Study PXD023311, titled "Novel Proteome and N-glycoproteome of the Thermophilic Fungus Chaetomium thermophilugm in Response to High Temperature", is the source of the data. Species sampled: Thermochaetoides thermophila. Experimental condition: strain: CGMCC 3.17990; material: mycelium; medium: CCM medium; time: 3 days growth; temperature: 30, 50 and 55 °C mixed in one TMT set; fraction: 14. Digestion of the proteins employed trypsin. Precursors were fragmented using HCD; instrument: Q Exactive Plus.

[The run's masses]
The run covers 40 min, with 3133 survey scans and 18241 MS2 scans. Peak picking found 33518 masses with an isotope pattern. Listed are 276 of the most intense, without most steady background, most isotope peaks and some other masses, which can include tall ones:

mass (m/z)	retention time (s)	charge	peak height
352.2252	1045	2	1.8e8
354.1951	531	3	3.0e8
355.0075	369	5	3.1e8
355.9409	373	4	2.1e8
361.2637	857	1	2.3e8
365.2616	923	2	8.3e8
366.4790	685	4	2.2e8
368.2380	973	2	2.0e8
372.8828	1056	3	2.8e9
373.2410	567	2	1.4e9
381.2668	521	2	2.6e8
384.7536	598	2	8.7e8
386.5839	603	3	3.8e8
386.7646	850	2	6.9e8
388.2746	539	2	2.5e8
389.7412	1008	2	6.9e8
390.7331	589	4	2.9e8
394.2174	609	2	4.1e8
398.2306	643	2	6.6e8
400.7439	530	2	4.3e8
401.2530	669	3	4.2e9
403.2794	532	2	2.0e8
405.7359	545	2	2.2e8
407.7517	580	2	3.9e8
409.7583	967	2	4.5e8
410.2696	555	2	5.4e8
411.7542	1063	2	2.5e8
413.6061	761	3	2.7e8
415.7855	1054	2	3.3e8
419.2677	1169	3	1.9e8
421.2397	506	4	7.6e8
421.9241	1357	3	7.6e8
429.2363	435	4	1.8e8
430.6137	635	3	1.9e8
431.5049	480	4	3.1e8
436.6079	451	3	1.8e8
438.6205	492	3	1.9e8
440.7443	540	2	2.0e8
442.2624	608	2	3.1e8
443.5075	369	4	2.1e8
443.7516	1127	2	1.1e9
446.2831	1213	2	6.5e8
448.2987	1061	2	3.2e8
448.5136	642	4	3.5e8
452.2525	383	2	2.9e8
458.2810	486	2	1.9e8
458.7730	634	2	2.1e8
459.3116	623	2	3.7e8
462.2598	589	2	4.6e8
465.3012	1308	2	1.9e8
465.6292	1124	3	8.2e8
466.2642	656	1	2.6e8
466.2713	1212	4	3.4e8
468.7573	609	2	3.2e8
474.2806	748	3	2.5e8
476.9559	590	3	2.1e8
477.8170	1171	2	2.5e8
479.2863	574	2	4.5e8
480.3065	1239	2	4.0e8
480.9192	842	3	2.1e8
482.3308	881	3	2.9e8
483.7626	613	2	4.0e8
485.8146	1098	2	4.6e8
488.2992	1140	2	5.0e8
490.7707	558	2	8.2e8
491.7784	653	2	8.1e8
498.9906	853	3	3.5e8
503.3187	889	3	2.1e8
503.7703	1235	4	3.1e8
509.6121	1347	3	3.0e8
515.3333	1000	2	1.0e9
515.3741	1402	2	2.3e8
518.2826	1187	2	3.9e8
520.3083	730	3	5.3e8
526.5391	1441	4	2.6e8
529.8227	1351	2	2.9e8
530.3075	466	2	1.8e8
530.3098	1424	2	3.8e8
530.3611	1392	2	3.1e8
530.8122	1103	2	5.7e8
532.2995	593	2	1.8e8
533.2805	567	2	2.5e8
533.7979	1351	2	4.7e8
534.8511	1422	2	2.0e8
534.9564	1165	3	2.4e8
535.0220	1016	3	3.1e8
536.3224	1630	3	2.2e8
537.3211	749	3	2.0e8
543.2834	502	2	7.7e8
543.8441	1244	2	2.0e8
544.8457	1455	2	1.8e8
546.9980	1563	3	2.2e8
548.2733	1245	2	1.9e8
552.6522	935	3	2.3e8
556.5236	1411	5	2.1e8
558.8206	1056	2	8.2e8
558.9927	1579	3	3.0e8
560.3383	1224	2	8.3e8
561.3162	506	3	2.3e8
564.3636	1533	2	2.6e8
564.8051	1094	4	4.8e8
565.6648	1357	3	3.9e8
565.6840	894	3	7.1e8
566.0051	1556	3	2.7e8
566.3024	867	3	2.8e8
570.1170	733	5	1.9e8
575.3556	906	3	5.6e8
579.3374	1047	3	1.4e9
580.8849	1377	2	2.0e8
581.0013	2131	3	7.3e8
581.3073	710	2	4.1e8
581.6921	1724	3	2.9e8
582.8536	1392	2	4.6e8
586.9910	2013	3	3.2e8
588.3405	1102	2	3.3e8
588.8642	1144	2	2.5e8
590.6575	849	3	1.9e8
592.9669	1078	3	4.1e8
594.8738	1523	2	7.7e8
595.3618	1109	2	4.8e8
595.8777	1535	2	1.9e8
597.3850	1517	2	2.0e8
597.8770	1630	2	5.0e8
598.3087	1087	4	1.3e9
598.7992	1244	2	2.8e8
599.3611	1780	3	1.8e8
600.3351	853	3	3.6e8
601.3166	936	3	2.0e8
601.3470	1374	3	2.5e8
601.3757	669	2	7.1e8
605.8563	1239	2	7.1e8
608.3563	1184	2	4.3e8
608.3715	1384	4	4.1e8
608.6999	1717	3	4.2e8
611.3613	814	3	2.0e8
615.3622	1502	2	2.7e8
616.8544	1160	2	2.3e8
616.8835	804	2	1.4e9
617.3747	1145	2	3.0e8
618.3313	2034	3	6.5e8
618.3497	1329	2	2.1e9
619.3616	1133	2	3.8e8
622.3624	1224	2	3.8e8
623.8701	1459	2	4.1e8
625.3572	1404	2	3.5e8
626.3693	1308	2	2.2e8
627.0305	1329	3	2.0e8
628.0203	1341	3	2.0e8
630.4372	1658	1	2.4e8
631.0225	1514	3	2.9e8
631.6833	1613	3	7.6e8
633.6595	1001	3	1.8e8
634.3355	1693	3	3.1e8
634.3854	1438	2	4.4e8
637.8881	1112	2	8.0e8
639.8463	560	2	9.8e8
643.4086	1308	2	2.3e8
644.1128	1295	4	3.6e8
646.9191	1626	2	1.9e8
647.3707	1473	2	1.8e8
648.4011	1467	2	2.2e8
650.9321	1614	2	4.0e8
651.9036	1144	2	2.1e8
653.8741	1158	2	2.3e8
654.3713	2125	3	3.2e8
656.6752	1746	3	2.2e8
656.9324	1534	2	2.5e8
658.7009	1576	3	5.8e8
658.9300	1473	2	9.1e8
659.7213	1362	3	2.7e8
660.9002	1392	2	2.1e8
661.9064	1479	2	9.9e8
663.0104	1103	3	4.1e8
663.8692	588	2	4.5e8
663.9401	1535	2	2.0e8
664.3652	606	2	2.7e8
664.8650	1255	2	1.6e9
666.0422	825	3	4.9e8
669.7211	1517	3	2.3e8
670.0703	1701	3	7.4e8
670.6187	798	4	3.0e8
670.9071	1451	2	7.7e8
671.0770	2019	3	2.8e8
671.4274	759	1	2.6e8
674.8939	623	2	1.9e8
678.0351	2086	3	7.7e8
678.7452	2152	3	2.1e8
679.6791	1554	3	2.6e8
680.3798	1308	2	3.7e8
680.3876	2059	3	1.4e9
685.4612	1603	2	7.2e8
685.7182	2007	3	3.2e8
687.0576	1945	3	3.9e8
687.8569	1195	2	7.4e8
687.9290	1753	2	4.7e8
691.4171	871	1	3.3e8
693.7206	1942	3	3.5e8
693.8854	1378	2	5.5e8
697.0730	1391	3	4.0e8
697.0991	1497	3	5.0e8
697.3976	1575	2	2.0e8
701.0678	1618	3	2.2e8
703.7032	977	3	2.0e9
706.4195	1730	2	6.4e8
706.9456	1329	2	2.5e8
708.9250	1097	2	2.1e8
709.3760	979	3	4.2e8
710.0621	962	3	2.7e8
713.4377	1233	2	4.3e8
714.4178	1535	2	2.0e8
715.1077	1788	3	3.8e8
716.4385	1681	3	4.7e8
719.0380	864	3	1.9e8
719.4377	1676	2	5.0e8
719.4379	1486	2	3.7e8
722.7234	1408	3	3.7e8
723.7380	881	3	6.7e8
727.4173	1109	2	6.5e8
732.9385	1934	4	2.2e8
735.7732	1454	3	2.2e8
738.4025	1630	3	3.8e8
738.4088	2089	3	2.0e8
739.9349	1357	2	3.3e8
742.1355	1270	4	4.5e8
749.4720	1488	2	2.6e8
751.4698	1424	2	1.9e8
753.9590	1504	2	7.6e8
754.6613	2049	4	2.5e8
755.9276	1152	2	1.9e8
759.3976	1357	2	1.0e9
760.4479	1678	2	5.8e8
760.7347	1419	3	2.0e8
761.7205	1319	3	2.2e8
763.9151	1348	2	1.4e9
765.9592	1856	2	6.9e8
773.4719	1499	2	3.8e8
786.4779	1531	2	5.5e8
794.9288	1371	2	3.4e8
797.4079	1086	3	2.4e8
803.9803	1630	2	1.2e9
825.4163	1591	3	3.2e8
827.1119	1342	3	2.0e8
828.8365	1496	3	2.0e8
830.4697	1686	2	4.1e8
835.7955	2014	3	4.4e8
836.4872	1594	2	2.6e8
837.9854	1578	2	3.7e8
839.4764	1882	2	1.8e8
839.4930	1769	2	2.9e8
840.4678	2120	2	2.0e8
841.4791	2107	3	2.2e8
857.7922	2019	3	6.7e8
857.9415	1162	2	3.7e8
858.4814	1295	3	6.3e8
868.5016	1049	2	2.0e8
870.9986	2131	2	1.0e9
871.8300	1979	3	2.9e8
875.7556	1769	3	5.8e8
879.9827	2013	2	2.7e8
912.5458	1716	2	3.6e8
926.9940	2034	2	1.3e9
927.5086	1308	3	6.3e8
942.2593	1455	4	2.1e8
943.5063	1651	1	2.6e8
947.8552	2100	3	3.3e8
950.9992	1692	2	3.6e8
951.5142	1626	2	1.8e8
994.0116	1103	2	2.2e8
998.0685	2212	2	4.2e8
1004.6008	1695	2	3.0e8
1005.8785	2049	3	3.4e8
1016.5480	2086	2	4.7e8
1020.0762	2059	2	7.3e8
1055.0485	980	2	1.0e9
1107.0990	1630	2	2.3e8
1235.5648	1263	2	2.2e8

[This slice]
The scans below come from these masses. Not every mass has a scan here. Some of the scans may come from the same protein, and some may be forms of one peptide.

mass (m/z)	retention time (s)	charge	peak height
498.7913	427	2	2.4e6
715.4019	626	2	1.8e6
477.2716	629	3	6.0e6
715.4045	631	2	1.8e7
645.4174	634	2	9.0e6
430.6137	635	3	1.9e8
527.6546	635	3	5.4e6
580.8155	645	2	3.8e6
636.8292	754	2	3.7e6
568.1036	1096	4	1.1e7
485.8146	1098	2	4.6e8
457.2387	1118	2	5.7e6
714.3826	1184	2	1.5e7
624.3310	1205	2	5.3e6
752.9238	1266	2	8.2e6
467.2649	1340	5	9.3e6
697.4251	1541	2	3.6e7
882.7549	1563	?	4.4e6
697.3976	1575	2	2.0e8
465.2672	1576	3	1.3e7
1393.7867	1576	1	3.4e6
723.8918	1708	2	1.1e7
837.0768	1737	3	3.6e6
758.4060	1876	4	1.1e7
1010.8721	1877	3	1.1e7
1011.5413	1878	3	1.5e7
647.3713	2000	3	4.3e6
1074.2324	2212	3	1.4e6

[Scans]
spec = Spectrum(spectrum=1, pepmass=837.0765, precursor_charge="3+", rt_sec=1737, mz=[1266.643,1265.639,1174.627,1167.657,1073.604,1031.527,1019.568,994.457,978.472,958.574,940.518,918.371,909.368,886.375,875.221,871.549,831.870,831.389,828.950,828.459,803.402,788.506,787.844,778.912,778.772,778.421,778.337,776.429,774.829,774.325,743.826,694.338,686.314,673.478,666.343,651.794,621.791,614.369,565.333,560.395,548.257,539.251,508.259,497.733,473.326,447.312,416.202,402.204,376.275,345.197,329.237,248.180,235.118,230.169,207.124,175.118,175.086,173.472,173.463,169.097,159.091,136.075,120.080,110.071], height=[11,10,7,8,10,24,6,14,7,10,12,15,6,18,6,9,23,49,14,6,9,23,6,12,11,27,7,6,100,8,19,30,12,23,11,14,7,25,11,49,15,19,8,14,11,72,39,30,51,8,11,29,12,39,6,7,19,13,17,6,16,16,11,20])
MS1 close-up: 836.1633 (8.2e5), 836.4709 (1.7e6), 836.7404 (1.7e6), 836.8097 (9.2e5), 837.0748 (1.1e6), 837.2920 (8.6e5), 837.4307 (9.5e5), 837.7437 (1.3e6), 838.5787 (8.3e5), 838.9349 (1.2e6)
Peptide call: [TMT6plex]-DYWHYTFEDSM[Oxidation]DLIAK[TMT6plex] picked at isotope +1
Confidence: high, 99%
Protein: Citrate synthase (CTHT_0008530, G0S029, Chaetomium thermophilum)
Annotation:
376.275  y1
447.312  y2
560.395  y3
673.478  y4
788.506  y5
1266.643  y9
345.197  b1
508.259  b2
694.338  b3
831.389  b4
416.202  b4 2+
994.457  b5
497.733  b5 2+
548.257  b6 2+
621.791  b7 2+
686.314  b8 2+
743.826  b9 2+
918.371  b12 2+
958.574  y7-CH4SO
1073.604  y8-CH4SO
539.251  b6-H2O 2+
778.337  b10-H2O 2+
909.368  b12-H2O 2+
666.343  a3
803.402  a4
110.071  immonium H
120.080  immonium F
136.075  immonium Y
159.091  immonium W
230.169  whole tag

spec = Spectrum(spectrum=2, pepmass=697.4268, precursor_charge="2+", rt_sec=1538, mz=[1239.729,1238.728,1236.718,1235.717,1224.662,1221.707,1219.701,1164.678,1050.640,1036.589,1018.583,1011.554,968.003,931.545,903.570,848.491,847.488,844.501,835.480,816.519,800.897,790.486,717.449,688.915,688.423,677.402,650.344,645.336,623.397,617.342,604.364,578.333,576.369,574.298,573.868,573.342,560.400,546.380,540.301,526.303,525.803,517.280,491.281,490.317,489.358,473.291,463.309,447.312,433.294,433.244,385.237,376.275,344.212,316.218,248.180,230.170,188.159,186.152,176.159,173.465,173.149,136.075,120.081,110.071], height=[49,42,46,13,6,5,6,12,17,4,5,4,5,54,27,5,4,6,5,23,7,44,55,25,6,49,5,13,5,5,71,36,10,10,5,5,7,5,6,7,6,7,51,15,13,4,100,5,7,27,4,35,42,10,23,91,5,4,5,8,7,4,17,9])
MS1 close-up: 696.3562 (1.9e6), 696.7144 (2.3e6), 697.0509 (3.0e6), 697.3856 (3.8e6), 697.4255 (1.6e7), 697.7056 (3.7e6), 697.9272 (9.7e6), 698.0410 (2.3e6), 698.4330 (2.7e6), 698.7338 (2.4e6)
Peptide call: [TMT6plex]-NFLIVDSK[TMT6plex]
Confidence: high, 99%
Protein: V-type proton ATPase subunit F (CTHT_0030380, G0S3R8, Chaetomium thermophilum)
Annotation:
376.275  y1
463.309  y2
578.333  y3
677.402  y4
790.486  y5
903.570  y6
1050.640  y7
344.212  b1
491.281  b2
604.364  b3
717.449  b4
816.519  b5
931.545  b6
1018.583  b7
316.218  a1
576.369  a3
688.423  prec-H2O 2+
688.915  prec-NH3 2+
120.081  immonium F
230.170  whole tag

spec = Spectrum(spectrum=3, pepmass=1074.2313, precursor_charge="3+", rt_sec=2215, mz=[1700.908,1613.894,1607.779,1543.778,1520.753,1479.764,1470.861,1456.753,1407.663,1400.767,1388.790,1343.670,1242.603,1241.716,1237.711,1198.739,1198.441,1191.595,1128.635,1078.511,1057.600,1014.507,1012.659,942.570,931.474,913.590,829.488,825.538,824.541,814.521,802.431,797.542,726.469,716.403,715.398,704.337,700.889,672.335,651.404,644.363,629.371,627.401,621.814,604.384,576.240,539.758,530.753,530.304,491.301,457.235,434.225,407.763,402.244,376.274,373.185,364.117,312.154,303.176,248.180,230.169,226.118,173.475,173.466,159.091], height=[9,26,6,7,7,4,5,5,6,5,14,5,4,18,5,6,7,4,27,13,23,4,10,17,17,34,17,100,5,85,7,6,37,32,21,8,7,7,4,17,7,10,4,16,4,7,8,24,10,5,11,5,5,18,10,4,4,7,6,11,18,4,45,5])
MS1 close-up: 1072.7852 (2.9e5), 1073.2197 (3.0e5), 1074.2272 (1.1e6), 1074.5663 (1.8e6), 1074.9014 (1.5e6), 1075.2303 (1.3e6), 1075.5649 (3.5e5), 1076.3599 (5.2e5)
Peptide call: [TMT6plex]-GM[Oxidation]PIASEM[Oxidation]LDTISPQFLADLLSVGAVGAR
Confidence: high, 99%
Protein: Phospho-2-dehydro-3-deoxyheptonate aldolase (CTHT_0059500, G0SES1, Chaetomium thermophilum)
Annotation:
303.176  y3
402.244  y4
530.304  y6
629.371  y7
716.403  y8
829.488  y9
942.570  y10
1057.600  y11
1128.635  y12
1241.716  y13
1388.790  y14
1613.894  y16
434.225  b2
644.363  b4
715.398  b5
802.431  b6
931.474  b7
1078.511  b8
1191.595  b9
1407.663  b11
1520.753  b12
1607.779  b13
651.404  b5-CH4SO
1014.507  b8-CH4SO
1343.670  b11-CH4SO
1456.753  b12-CH4SO
1543.778  b13-CH4SO
364.117  SEM[Oxidation] internal
373.185  PQF internal
672.335  PQFLAD internal
230.169  whole tag

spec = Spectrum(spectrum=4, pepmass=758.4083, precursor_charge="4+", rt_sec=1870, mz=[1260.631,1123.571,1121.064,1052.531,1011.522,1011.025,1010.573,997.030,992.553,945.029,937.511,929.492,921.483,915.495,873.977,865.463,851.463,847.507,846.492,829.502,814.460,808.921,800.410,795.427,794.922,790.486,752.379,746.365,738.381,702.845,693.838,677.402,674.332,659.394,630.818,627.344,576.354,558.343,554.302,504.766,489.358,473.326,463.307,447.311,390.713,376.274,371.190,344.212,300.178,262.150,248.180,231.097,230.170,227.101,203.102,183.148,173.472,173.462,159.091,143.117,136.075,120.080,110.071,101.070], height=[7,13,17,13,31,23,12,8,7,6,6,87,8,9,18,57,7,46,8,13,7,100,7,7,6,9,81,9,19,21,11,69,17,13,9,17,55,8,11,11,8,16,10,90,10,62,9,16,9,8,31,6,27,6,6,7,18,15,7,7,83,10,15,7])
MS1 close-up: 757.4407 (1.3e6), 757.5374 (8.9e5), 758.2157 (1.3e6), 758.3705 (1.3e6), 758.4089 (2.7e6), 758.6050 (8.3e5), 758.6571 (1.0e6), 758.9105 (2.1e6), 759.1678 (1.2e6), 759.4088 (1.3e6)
Peptide call: [TMT6plex]-NPWPNVDAHSGVLLQYYGLTEAK[TMT6plex]
Confidence: high, 99%
Protein: Citrate synthase (CTHT_0008530, G0S029, Chaetomium thermophilum)
Annotation:
376.274  y1
447.311  y2
576.354  y3
677.402  y4
790.486  y5
847.507  y6
1010.573  y7
344.212  b1
627.344  b3
937.511  b6
1052.531  b7
1123.571  b8
1260.631  b9
630.818  b9 2+
674.332  b10 2+
702.845  b11 2+
752.379  b12 2+
808.921  b13 2+
865.463  b14 2+
929.492  b15 2+
1011.025  b16 2+
1121.064  b18 2+
558.343  y3-H2O
659.394  y4-H2O
829.502  y6-H2O
992.553  y7-H2O
693.838  b11-H2O 2+
800.410  b13-NH3 2+
203.102  TE-CO internal
231.097  TE internal
101.070  immonium Q
110.071  immonium H
136.075  immonium Y
159.091  immonium W
230.170  whole tag
1011.522  b16 2+ isotope

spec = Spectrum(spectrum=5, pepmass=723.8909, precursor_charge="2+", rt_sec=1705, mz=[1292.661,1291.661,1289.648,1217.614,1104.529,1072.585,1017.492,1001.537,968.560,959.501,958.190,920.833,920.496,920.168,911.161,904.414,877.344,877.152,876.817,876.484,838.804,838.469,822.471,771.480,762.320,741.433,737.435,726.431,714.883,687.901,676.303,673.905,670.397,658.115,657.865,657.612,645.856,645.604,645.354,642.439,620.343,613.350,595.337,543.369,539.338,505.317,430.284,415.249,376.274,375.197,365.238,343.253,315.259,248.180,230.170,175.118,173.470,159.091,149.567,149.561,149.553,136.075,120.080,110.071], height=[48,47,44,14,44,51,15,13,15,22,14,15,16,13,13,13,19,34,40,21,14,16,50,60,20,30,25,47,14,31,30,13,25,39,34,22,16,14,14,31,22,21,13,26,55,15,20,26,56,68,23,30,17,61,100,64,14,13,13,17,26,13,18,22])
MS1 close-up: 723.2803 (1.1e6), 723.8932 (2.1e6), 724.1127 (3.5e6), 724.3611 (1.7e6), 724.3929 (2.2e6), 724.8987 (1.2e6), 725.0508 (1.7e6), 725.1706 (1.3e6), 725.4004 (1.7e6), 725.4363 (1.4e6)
Peptide call: [TMT6plex]-LSLVEWDAER
Confidence: high, 99%
Protein: Protein CFT1 (CTHT_0058560, G0SCW0, Chaetomium thermophilum)
Annotation:
175.118  y1
375.197  y3
676.303  y5
904.414  y7
1017.492  y8
1104.529  y9
343.253  b1
430.284  b2
543.369  b3
642.439  b4
771.480  b5
1072.585  b7
315.259  a1
714.883  prec-H2O 2+
159.091  immonium W
230.170  whole tag

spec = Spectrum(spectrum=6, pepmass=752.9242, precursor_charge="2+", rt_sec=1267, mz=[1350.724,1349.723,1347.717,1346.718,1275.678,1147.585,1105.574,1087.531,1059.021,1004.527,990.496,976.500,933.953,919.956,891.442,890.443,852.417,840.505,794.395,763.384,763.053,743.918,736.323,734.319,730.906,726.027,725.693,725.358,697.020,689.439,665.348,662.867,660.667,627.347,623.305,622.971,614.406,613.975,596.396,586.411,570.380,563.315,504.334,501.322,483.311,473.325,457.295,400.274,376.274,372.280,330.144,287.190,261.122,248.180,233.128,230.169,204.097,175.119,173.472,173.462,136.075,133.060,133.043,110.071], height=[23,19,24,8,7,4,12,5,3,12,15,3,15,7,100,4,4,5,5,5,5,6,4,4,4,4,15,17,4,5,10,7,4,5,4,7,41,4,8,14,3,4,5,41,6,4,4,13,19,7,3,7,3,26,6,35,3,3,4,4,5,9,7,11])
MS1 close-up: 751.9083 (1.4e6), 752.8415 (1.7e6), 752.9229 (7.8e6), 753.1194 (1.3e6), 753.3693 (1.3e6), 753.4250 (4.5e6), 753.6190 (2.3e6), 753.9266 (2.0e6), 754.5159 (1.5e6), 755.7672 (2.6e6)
Peptide call: [TMT6plex]-GLTIPEC[Carbamidomethyl]Q[Deamidated]K[TMT6plex]
Confidence: high, 99%
Protein: Citrate synthase (CTHT_0008530, G0S029, Chaetomium thermophilum)
Annotation:
376.274  y1
665.348  y3
794.395  y4
891.442  y5
1004.527  y6
1105.574  y7
287.190  b1
400.274  b2
501.322  b3
614.406  b4
840.505  b6
483.311  b3-H2O
596.396  b4-H2O
372.280  a2
473.325  a3
586.411  a4
743.918  prec-H2O 2+
133.043  immonium C(cam)
230.169  whole tag

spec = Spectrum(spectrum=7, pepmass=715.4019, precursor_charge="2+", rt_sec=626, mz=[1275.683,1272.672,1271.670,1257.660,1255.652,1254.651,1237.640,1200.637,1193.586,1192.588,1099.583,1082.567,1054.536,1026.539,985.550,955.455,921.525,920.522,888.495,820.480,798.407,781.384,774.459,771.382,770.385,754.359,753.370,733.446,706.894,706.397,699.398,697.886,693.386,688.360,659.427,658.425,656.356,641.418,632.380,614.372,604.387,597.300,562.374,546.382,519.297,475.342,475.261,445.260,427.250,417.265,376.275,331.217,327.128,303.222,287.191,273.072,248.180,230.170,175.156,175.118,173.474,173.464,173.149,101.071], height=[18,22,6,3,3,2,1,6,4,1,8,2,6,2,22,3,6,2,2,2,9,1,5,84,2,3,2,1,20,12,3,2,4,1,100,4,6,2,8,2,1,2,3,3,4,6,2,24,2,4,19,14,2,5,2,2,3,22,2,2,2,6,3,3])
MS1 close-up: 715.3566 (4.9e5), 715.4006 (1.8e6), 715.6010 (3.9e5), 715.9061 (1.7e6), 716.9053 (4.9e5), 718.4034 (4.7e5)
Peptide call: [TMT6plex]-TNPNDPSVK[TMT6plex]
Confidence: high, 99%
Protein: Delta(14)-sterol reductase (CTHT_0022090, G0S405, Chaetomium thermophilum)
Annotation:
376.275  y1
475.342  y2
562.374  y3
659.427  y4
774.459  y5
888.495  y6
985.550  y7
1099.583  y8
331.217  b1
445.260  b2
656.356  b4
771.382  b5
1054.536  b8
641.418  y4-H2O
1082.567  y8-NH3
427.250  b2-H2O
753.370  b5-H2O
754.359  b5-NH3
303.222  a1
417.265  a2
1026.539  a8
706.397  prec-H2O 2+
706.894  prec-NH3 2+
327.128  PND internal
230.170  whole tag

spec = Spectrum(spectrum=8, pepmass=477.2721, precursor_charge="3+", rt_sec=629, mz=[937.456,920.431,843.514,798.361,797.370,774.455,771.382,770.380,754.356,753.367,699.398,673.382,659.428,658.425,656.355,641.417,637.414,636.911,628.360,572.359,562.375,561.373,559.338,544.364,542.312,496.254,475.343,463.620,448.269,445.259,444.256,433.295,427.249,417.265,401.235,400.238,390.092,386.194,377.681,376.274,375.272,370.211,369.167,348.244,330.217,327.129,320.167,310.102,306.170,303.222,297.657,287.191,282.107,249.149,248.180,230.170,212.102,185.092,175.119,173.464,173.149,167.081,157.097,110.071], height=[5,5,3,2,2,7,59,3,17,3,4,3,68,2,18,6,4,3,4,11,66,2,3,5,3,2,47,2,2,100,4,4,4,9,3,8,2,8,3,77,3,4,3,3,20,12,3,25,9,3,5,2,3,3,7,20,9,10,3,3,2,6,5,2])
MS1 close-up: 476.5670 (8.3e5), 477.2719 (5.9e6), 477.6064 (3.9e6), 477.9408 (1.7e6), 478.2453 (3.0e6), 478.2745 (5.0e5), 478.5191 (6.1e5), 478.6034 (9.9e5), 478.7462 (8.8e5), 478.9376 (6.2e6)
Same neutral mass as scan 7, at another charge and at about the same time. The peaks in common include that scan's b2, b4, b5, y1, y2, y3, y4 and y5.
Peptide call: [TMT6plex]-TNPNDPSVK[TMT6plex]
Confidence: high, 99%
Protein: Delta(14)-sterol reductase (CTHT_0022090, G0S405, Chaetomium thermophilum)
Annotation:
376.274  y1
475.343  y2
562.375  y3
659.428  y4
330.217  y4 2+
774.455  y5
445.259  b2
542.312  b3
656.355  b4
771.382  b5
544.364  y3-H2O
641.417  y4-H2O
427.249  b2-H2O
753.367  b5-H2O
754.356  b5-NH3
937.456  b7-H2O
303.222  a1
417.265  a2
628.360  a4
157.097  PS-CO internal
167.081  PS-H2O internal
185.092  PS internal
212.102  NP internal
327.129  PND internal
230.170  whole tag

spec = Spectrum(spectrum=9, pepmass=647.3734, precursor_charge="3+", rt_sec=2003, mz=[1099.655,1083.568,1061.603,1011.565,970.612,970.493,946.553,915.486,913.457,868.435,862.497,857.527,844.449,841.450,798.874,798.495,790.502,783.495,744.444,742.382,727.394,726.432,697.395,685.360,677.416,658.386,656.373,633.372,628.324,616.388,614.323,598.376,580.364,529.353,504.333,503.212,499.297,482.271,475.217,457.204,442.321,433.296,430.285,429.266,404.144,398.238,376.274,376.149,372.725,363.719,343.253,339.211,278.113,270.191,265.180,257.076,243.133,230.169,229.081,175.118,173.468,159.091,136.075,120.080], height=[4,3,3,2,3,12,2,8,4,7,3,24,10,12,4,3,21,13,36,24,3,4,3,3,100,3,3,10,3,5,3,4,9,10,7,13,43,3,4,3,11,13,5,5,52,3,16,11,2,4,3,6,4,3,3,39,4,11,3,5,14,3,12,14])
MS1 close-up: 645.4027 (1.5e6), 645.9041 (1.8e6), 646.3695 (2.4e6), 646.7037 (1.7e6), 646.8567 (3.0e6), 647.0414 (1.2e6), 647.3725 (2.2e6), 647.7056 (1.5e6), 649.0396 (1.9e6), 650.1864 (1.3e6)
Peptide call: [TMT6plex]-SIVSQLLEVGADPNIR
Confidence: high, 99%
Protein: Transcription factor SWI6 (CTHT_0064820, G0SG28, Chaetomium thermophilum)
Annotation:
175.118  y1
499.297  y4
614.323  y5
685.360  y6
742.382  y7
841.450  y8
970.493  y9
1083.568  y10
430.285  b2
529.353  b3
616.388  b4
744.444  b5
857.527  b6
970.612  b7
1099.655  b8
270.191  y2-H2O
482.271  y4-NH3
598.376  b4-H2O
726.432  b5-H2O
230.169  whole tag

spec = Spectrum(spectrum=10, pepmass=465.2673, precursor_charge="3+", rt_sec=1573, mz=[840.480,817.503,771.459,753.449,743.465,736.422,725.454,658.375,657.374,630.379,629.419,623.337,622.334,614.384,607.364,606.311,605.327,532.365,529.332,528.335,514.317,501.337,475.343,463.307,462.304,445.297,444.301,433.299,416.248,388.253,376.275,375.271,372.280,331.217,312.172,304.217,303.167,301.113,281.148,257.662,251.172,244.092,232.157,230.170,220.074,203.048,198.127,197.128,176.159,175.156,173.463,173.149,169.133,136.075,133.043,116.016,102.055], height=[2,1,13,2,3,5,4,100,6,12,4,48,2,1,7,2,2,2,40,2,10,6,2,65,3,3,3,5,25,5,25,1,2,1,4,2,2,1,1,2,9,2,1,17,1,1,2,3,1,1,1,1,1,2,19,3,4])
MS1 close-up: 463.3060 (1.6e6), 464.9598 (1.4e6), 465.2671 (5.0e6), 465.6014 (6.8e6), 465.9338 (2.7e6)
Peptide call: [TMT6plex]-WIEIC[Carbamidomethyl]SK[TMT6plex]
Confidence: high, 99%
Protein: Citrate synthase (CTHT_0008530, G0S029, Chaetomium thermophilum)
Annotation:
376.275  y1
463.307  y2
232.157  y2 2+
623.337  y3
312.172  y3 2+
736.422  y4
416.248  b1
529.332  b2
658.375  b3
771.459  b4
445.297  y2-H2O
605.327  y3-H2O
606.311  y3-NH3
303.167  y3-H2O 2+
753.449  b4-H2O
388.253  a1
501.337  a2
630.379  a3
743.465  a4
102.055  immonium E
133.043  immonium C(cam)
230.170  whole tag

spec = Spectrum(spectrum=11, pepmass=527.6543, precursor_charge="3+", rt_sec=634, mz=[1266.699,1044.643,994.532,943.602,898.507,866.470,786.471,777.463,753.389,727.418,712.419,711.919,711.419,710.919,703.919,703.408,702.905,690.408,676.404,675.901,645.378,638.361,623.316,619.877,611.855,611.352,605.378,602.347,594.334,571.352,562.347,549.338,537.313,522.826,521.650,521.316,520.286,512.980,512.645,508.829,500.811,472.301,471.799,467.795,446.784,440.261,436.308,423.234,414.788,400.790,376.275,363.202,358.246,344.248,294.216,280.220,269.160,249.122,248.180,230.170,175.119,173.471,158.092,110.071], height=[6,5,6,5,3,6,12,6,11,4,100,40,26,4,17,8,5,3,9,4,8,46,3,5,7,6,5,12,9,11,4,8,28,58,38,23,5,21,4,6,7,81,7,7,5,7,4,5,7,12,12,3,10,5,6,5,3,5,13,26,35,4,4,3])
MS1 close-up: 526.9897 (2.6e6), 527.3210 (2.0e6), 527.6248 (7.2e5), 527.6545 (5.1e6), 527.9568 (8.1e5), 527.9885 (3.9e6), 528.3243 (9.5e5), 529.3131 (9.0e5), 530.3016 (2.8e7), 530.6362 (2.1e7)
Peptide call: [TMT6plex]-K[TMT6plex]QLDTPPPAR
Confidence: high, 99%
Protein: MYND-type domain-containing protein (CTHT_0018760, G0S2W8, Chaetomium thermophilum)
Annotation:
175.119  y1
440.261  y4
537.313  y5
269.160  y5 2+
638.361  y6
753.389  y7
866.470  y8
994.532  y9
294.216  b1 2+
358.246  b2 2+
414.788  b3 2+
943.602  b4
472.301  b4 2+
1044.643  b5
522.826  b5 2+
571.352  b6 2+
619.877  b7 2+
703.919  b9 2+
158.092  y1-NH3
423.234  y4-NH3
520.286  y5-NH3
562.347  b6-H2O 2+
521.650  prec-H2O 3+
363.202  PPPA internal
230.170  whole tag

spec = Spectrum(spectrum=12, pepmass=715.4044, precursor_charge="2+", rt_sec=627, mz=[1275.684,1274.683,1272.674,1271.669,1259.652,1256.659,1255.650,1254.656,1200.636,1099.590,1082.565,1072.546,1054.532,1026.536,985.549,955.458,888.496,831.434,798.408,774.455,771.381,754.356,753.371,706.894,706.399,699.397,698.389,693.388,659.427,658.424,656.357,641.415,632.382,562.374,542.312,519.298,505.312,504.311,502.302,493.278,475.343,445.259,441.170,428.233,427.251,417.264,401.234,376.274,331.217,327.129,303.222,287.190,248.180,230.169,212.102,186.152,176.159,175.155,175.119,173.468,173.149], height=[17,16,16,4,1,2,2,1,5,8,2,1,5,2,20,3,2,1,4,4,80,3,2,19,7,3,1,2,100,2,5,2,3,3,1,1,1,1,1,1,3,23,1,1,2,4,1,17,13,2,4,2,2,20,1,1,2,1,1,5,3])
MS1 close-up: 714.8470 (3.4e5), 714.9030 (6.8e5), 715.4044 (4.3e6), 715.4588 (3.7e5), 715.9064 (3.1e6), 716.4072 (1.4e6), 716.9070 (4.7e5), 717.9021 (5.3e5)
The same neutral mass as scan 8, in a different charge state and at about the same time. Shared peaks include scan 8's b3, b4, b5, y1, y2, y3, y4 and y5.
Peptide call: [TMT6plex]-TNPNDPSVK[TMT6plex]
Confidence: high, 99%
Protein: Delta(14)-sterol reductase (CTHT_0022090, G0S405, Chaetomium thermophilum)
Annotation:
376.274  y1
475.343  y2
562.374  y3
659.427  y4
774.455  y5
888.496  y6
985.549  y7
493.278  y7 2+
1099.590  y8
331.217  b1
445.259  b2
542.312  b3
656.357  b4
771.381  b5
955.458  b7
1054.532  b8
641.415  y4-H2O
1082.565  y8-NH3
427.251  b2-H2O
428.233  b2-NH3
753.371  b5-H2O
754.356  b5-NH3
303.222  a1
417.264  a2
1026.536  a8
706.399  prec-H2O 2+
706.894  prec-NH3 2+
212.102  NP internal
327.129  PND internal
441.170  NPND internal
230.169  whole tag

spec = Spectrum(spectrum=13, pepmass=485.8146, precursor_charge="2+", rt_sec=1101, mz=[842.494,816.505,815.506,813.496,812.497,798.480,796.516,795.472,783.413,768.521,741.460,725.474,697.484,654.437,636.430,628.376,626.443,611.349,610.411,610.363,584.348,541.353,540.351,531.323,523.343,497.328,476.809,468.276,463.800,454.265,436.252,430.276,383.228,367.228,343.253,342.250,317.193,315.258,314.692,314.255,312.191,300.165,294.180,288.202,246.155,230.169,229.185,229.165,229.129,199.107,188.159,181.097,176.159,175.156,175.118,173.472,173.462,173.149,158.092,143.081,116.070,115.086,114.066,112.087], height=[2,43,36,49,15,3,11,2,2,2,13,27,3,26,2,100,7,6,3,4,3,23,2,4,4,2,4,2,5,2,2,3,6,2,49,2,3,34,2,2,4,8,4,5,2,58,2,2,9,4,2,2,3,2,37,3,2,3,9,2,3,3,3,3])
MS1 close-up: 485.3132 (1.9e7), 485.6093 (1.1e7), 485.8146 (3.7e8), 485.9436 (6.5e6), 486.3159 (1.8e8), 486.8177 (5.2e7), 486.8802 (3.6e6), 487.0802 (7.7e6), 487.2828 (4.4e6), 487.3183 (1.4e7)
Peptide call: [TMT6plex]-LPTIAAR
Confidence: high, 99%
Protein: Citrate synthase (CTHT_0008530, G0S029, Chaetomium thermophilum)
Annotation:
175.118  y1
246.155  y2
317.193  y3
430.276  y4
531.323  y5
628.376  y6
314.692  y6 2+
343.253  b1
541.353  b3
654.437  b4
725.474  b5
796.516  b6
158.092  y1-NH3
229.129  y2-NH3
300.165  y3-NH3
610.363  y6-H2O
611.349  y6-NH3
523.343  b3-H2O
636.430  b4-H2O
315.258  a1
626.443  a4
697.484  a5
768.521  a6
476.809  prec-H2O 2+
115.086  AA-CO internal
143.081  AA internal
181.097  PT-H2O internal
199.107  PT internal
294.180  PTI-H2O internal
312.191  PTI internal
383.228  PTIA internal
454.265  PTIAA internal
112.087  immonium R-NH3
230.169  whole tag

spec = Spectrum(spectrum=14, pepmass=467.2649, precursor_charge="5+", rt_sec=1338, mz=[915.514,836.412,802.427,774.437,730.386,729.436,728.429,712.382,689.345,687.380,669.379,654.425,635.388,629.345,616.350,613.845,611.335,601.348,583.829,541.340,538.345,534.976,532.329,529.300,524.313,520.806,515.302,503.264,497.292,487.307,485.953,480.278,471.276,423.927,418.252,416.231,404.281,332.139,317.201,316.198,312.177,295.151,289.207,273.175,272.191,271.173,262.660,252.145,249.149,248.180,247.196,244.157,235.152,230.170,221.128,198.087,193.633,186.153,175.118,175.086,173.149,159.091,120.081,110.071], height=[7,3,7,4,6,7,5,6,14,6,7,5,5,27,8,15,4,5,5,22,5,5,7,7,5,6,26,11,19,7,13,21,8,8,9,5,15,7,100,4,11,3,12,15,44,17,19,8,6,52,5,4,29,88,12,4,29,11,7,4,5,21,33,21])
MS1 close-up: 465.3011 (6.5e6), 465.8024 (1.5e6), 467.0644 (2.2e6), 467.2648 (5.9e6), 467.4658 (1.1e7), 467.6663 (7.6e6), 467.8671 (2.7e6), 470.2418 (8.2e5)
Peptide call: [TMT6plex]-ATSIAHVC[Carbamidomethyl]GFEK[TMT6plex]EIRR
Confidence: very low, 20%
Alternatives: [TMT6plex]-VTGWTLAYYLWLALLYR picked at isotope +1, very low, 10%
Annotation for the leading candidate:
175.118  y1
712.382  y9 2+
471.276  b3-H2O
583.829  prec 4+
110.071  immonium H
120.081  immonium F
230.170  whole tag

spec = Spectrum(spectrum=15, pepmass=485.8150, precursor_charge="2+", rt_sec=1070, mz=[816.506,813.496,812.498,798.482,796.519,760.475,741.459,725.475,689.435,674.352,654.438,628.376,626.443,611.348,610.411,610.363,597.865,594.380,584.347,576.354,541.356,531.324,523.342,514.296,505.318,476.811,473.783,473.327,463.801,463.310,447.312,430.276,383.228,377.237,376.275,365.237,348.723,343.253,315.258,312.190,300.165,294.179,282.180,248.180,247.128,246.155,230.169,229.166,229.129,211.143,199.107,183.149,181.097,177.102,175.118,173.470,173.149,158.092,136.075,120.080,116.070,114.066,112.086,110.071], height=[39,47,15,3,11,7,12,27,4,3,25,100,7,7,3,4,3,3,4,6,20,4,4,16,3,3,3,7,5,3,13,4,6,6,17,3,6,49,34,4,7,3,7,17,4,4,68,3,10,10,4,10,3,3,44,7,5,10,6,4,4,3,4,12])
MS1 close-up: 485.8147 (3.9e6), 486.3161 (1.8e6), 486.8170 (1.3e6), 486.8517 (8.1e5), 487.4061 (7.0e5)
The same precursor as scan 13. Recurring here: scan 13's b4, b5, b6, y1, y2, y4, y5 and y6.
Peptide call: [TMT6plex]-LPTIAAR
Confidence: high, 99%
Protein: Citrate synthase (CTHT_0008530, G0S029, Chaetomium thermophilum)
Annotation:
175.118  y1
246.155  y2
430.276  y4
531.324  y5
628.376  y6
343.253  b1
541.356  b3
654.438  b4
725.475  b5
796.519  b6
158.092  y1-NH3
229.129  y2-NH3
300.165  y3-NH3
514.296  y5-NH3
610.363  y6-H2O
611.348  y6-NH3
523.342  b3-H2O
315.258  a1
626.443  a4
476.811  prec-H2O 2+
181.097  PT-H2O internal
199.107  PT internal
294.179  PTI-H2O internal
312.190  PTI internal
383.228  PTIA internal
112.086  immonium R-NH3
230.169  whole tag

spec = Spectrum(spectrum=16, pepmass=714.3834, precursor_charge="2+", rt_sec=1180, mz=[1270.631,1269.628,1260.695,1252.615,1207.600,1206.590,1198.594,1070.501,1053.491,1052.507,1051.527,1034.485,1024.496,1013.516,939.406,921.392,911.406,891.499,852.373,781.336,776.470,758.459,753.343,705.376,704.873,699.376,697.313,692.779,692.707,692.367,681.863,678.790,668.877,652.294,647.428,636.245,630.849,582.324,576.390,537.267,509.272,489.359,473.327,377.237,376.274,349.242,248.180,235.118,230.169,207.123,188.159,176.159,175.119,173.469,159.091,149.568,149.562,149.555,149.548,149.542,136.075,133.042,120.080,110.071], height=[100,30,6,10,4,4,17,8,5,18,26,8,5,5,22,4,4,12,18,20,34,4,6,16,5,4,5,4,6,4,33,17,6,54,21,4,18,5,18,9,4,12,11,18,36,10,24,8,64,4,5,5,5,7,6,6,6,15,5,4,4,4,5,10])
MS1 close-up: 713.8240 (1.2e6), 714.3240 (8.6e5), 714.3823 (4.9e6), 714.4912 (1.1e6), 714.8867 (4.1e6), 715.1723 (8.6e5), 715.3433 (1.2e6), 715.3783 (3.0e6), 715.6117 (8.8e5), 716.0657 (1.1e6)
Peptide call: [TMT6plex]-FC[Carbamidomethyl]DEASLK[TMT6plex]
Confidence: high, 99%
Protein: MYND-type domain-containing protein (CTHT_0018760, G0S2W8, Chaetomium thermophilum)
Annotation:
376.274  y1
489.359  y2
576.390  y3
647.428  y4
776.470  y5
891.499  y6
1051.527  y7
377.237  b1
537.267  b2
652.294  b3
781.336  b4
852.373  b5
939.406  b6
758.459  y5-H2O
921.392  b6-H2O
1034.485  b7-H2O
349.242  a1
509.272  a2
753.343  a4
911.406  a6
705.376  prec-H2O 2+
120.080  immonium F
133.042  immonium C(cam)
230.169  whole tag

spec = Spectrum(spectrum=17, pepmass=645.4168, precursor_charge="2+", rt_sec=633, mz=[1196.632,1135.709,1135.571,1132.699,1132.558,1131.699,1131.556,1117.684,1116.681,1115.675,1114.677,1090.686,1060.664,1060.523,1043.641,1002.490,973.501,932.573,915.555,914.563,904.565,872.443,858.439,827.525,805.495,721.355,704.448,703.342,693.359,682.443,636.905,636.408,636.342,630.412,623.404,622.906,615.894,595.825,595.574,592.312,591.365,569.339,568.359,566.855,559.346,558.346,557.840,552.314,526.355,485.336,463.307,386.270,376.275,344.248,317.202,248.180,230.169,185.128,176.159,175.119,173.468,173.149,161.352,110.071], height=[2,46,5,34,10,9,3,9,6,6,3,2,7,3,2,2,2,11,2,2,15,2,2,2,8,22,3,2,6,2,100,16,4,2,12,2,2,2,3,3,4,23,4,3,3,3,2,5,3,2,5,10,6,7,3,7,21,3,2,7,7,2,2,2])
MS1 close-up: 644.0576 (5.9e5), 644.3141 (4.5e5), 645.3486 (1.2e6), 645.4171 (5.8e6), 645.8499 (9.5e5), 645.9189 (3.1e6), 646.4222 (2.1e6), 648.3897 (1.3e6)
Peptide call: [TMT6plex]-RVTIQSK[TMT6plex]
Confidence: high, 99%
Protein: Histone H3 (CTHT_0002980, G0RZH5, Chaetomium thermophilum)
Annotation:
376.275  y1
463.307  y2
591.365  y3
704.448  y4
805.495  y5
904.565  y6
386.270  b1
485.336  b2
827.525  b5
914.563  b6
682.443  b4-NH3
636.408  prec-H2O 2+
636.905  prec-NH3 2+
230.169  whole tag

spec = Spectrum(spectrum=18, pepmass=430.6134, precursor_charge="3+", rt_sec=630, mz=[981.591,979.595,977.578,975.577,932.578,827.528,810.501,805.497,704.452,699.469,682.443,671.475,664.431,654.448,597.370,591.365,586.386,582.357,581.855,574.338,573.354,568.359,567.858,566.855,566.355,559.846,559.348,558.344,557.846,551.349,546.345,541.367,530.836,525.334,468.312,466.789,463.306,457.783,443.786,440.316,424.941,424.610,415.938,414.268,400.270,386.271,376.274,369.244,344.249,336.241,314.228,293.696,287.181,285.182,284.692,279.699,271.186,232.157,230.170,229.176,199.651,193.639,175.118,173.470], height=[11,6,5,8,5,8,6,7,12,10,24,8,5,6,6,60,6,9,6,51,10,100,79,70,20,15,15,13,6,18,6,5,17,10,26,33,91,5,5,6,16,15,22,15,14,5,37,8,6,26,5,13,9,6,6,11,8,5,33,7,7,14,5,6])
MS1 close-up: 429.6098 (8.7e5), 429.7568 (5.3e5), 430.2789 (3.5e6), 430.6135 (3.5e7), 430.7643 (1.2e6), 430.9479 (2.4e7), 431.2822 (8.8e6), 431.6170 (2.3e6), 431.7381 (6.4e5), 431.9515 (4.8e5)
The same neutral mass as scan 17, in a different charge state and at about the same time. Shared peaks include that scan's b1, b5, y1, y2, y3, y4 and y5.
Peptide call: [TMT6plex]-RVTIQSK[TMT6plex]
Confidence: high, 99%
Protein: Histone H3 (CTHT_0002980, G0RZH5, Chaetomium thermophilum)
Annotation:
376.274  y1
463.306  y2
232.157  y2 2+
591.365  y3
704.452  y4
805.497  y5
386.271  b1
193.639  b1 2+
586.386  b3
293.696  b3 2+
699.469  b4
827.528  b5
414.268  b5 2+
457.783  b6 2+
573.354  y3-H2O
574.338  y3-NH3
287.181  y3-H2O 2+
468.312  b2-NH3
284.692  b3-H2O 2+
285.182  b3-NH3 2+
682.443  b4-NH3
810.501  b5-NH3
671.475  a4
424.610  prec-H2O 3+
424.941  prec-NH3 3+
230.170  whole tag

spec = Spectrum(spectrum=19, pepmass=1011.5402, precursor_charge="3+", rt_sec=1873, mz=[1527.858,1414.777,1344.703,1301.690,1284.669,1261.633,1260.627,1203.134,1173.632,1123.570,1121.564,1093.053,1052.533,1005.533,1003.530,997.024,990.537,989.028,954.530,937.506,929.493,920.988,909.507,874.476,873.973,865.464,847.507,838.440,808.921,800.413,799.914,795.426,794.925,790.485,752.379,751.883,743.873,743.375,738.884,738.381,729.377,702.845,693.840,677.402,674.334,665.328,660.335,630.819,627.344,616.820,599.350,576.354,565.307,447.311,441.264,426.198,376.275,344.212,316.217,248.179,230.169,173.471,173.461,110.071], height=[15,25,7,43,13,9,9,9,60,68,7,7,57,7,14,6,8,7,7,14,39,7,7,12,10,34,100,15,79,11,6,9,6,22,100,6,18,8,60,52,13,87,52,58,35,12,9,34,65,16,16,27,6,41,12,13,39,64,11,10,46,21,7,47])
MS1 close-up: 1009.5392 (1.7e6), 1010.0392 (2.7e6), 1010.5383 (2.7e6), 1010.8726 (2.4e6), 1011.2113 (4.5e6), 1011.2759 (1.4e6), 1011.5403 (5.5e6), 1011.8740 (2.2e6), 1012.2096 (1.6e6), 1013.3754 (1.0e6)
Peptide call: [TMT6plex]-NPWPNVDAHSGVLLQYYGLTEAK[TMT6plex] picked at isotope +2
Confidence: high, 99%
Protein: Citrate synthase (CTHT_0008530, G0S029, Chaetomium thermophilum)
Annotation:
376.275  y1
447.311  y2
576.354  y3
677.402  y4
790.485  y5
847.507  y6
1173.632  y8
1301.690  y9
1414.777  y10
1527.858  y11
954.530  y15 2+
344.212  b1
441.264  b2
627.344  b3
838.440  b5
937.506  b6
1052.533  b7
1123.570  b8
1260.627  b9
630.819  b9 2+
674.334  b10 2+
702.845  b11 2+
752.379  b12 2+
808.921  b13 2+
865.464  b14 2+
929.493  b15 2+
1284.669  y9-NH3
665.328  b10-H2O 2+
693.840  b11-H2O 2+
743.375  b12-H2O 2+
743.873  b12-NH3 2+
799.914  b13-H2O 2+
800.413  b13-NH3 2+
316.217  a1
599.350  a3
909.507  a6
426.198  PNVD internal
110.071  immonium H
230.169  whole tag
1261.633  b9 isotope

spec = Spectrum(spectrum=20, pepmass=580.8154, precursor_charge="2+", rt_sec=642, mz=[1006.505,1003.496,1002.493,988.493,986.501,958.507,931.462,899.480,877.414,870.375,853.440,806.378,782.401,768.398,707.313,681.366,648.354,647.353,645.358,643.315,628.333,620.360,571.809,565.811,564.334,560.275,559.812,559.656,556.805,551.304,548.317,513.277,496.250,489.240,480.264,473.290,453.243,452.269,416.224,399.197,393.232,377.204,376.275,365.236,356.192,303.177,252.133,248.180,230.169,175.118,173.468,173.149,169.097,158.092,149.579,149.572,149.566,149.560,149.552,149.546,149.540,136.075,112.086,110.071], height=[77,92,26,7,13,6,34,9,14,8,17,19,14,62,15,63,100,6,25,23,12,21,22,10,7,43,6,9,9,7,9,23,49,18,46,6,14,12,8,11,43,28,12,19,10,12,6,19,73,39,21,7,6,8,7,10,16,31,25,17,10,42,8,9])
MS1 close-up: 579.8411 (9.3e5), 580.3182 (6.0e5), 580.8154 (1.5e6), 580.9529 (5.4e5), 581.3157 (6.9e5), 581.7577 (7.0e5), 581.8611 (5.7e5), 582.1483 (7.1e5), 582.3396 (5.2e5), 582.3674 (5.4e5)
Peptide call: [TMT6plex]-YSPAPPGSR
Confidence: high, 99%
Protein: Protein transport protein sec16 (CTHT_0067660, G0SGV0, Chaetomium thermophilum)
Annotation:
175.118  y1
416.224  y4
513.277  y5
681.366  y7
768.398  y8
393.232  b1
480.264  b2
648.354  b4
899.480  b7
158.092  y1-NH3
399.197  y4-NH3
496.250  y5-NH3
365.236  a1
452.269  a2
620.360  a4
571.809  prec-H2O 2+
252.133  PPG internal
112.086  immonium R-NH3
136.075  immonium Y
230.169  whole tag

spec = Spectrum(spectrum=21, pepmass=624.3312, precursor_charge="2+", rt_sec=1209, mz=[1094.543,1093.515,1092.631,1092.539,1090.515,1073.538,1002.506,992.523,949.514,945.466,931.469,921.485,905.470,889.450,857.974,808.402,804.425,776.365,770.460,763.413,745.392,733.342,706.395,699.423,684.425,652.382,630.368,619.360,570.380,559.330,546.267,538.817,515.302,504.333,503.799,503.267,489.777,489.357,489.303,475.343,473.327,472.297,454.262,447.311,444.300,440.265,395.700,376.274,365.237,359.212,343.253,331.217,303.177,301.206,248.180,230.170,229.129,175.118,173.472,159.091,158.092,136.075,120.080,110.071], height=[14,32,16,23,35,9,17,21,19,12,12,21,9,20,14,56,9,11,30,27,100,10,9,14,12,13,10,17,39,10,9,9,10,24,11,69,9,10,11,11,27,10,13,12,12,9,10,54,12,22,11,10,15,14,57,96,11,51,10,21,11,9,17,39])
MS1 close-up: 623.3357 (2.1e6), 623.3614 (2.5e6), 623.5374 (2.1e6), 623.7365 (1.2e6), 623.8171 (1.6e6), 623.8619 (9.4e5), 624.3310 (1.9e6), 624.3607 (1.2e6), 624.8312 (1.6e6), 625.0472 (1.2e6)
Peptide call: [TMT6plex]-ELSADWAAR
Confidence: high, 99%
Protein: Citrate synthase (CTHT_0008530, G0S029, Chaetomium thermophilum)
Annotation:
175.118  y1
503.267  y4
776.365  y7
889.450  y8
359.212  b1
472.297  b2
559.330  b3
630.368  b4
745.392  b5
931.469  b6
1002.506  b7
1073.538  b8
158.092  y1-NH3
229.129  y2-NH3
331.217  a1
444.300  a2
159.091  immonium W
230.170  whole tag

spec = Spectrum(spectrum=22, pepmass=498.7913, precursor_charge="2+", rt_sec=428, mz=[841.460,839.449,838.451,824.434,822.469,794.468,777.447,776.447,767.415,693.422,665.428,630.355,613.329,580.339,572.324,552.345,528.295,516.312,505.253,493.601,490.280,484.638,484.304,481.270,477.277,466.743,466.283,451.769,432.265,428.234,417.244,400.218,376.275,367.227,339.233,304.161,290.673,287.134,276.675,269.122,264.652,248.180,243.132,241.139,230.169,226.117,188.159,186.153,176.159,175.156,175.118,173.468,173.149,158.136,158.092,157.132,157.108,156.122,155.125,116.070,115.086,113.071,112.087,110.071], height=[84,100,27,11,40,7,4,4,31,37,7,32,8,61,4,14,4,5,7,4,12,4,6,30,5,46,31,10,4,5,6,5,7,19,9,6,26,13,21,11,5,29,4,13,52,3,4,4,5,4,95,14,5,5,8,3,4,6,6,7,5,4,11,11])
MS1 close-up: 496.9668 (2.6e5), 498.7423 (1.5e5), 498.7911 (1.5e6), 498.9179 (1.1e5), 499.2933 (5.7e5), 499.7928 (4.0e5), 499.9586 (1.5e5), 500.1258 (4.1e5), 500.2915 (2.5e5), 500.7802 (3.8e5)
Peptide call: no confident match

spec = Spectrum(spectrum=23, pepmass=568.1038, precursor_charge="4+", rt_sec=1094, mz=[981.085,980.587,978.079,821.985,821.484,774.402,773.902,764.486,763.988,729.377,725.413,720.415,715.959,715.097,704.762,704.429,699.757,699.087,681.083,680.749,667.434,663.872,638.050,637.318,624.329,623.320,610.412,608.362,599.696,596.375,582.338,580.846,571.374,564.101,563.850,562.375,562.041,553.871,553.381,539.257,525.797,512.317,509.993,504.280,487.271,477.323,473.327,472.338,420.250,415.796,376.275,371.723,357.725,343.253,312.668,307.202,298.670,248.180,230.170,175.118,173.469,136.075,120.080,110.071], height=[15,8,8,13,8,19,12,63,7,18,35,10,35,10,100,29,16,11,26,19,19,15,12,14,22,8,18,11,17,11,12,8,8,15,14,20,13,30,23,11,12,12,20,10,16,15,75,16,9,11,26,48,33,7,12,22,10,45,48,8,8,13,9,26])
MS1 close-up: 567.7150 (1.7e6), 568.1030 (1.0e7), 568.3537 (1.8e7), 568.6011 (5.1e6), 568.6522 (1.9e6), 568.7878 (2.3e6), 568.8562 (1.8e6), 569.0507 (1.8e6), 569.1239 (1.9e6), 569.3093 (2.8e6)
Peptide call: [TMT6plex]-LNREPPNIYLK[TMT6plex]PK[TMT6plex]
Confidence: high, 99%
Protein: Putative GTP-binding protein (CTHT_0028660, G0S7S6, Chaetomium thermophilum)
Annotation:
376.275  y1
473.327  y2
415.796  y3 2+
472.338  y4 2+
553.871  y5 2+
610.412  y6 2+
667.434  y7 2+
715.959  y8 2+
764.486  y9 2+
509.993  y9 3+
343.253  b1
307.202  b3 2+
371.723  b4 2+
420.250  b5 2+
525.797  b7 2+
582.338  b8 2+
663.872  b9 2+
720.415  b10 2+
599.696  b11 3+
596.375  b3-NH3
725.413  b4-NH3
821.484  b5-H2O
563.850  prec-NH3 4+
504.280  NIYL internal
136.075  immonium Y
230.170  whole tag
564.101  prec-NH3 4+ isotope

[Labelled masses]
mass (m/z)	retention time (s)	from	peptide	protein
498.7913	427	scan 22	unknown	-
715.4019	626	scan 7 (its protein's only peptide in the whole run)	[TMT6plex]-TNPNDPSVK[TMT6plex]	Delta(14)-sterol reductase (G0S405) (rests on one peptide)
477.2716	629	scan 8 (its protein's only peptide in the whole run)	[TMT6plex]-TNPNDPSVK[TMT6plex]	Delta(14)-sterol reductase (G0S405) (rests on one peptide)
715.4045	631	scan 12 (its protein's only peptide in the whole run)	[TMT6plex]-TNPNDPSVK[TMT6plex]	Delta(14)-sterol reductase (G0S405) (rests on one peptide)
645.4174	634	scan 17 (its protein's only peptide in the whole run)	[TMT6plex]-RVTIQSK[TMT6plex]	Histone H3 (G0RZH5) (rests on one peptide)
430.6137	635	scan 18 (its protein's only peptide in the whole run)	[TMT6plex]-RVTIQSK[TMT6plex]	Histone H3 (G0RZH5) (rests on one peptide)
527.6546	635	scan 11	[TMT6plex]-K[TMT6plex]QLDTPPPAR	MYND-type domain-containing protein (G0S2W8)
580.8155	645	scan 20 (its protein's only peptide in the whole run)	[TMT6plex]-YSPAPPGSR	Protein transport protein sec16 (G0SGV0) (rests on one peptide)
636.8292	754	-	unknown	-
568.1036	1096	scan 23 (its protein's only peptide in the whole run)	[TMT6plex]-LNREPPNIYLK[TMT6plex]PK[TMT6plex]	Putative GTP-binding protein (G0S7S6) (rests on one peptide)
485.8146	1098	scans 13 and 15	[TMT6plex]-LPTIAAR	Citrate synthase (G0S029)
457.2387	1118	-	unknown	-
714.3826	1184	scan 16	[TMT6plex]-FC[Carbamidomethyl]DEASLK[TMT6plex]	MYND-type domain-containing protein (G0S2W8)
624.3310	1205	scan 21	[TMT6plex]-ELSADWAAR	Citrate synthase (G0S029)
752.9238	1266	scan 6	[TMT6plex]-GLTIPEC[Carbamidomethyl]Q[Deamidated]K[TMT6plex]	Citrate synthase (G0S029)
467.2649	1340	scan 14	[TMT6plex]-ATSIAHVC[Carbamidomethyl]GFEK[TMT6plex]EIRR (only a guess)	-
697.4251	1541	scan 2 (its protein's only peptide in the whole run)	[TMT6plex]-NFLIVDSK[TMT6plex]	V-type proton ATPase subunit F (G0S3R8) (rests on one peptide)
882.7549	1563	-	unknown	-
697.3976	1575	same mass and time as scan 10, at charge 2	[TMT6plex]-WIEIC[Carbamidomethyl]SK[TMT6plex]	Citrate synthase (G0S029)
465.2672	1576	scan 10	[TMT6plex]-WIEIC[Carbamidomethyl]SK[TMT6plex]	Citrate synthase (G0S029)
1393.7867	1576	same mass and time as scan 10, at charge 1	[TMT6plex]-WIEIC[Carbamidomethyl]SK[TMT6plex]	Citrate synthase (G0S029)
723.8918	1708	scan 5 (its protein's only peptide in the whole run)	[TMT6plex]-LSLVEWDAER	Protein CFT1 (G0SCW0) (rests on one peptide)
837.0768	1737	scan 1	[TMT6plex]-DYWHYTFEDSM[Oxidation]DLIAK[TMT6plex] picked at isotope +1	Citrate synthase (G0S029)
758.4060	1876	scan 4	[TMT6plex]-NPWPNVDAHSGVLLQYYGLTEAK[TMT6plex]	Citrate synthase (G0S029)
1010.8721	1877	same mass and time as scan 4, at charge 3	[TMT6plex]-NPWPNVDAHSGVLLQYYGLTEAK[TMT6plex]	Citrate synthase (G0S029)
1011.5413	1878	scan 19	[TMT6plex]-NPWPNVDAHSGVLLQYYGLTEAK[TMT6plex] picked at isotope +2	Citrate synthase (G0S029)
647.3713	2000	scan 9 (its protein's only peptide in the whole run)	[TMT6plex]-SIVSQLLEVGADPNIR	Transcription factor SWI6 (G0SG28) (rests on one peptide)
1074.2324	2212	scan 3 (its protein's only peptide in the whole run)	[TMT6plex]-GM[Oxidation]PIASEM[Oxidation]LDTISPQFLADLLSVGAVGAR	Phospho-2-dehydro-3-deoxyheptonate aldolase (G0SES1) (rests on one peptide)

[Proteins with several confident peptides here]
- Scans 1, 4, 6, 10, 13, 15, 19 and 21: 6 peptides of Citrate synthase (CTHT_0008530, G0S029, Chaetomium thermophilum). These scans cover residues 104-112, 145-153, 202-224, 405-427 and 466-472 of its 473 residues.
- Scans 11 and 16: 2 peptides of MYND-type domain-containing protein (CTHT_0018760, G0S2W8, Chaetomium thermophilum). These scans cover residues 136-143 and 970-979 of its 1298 residues.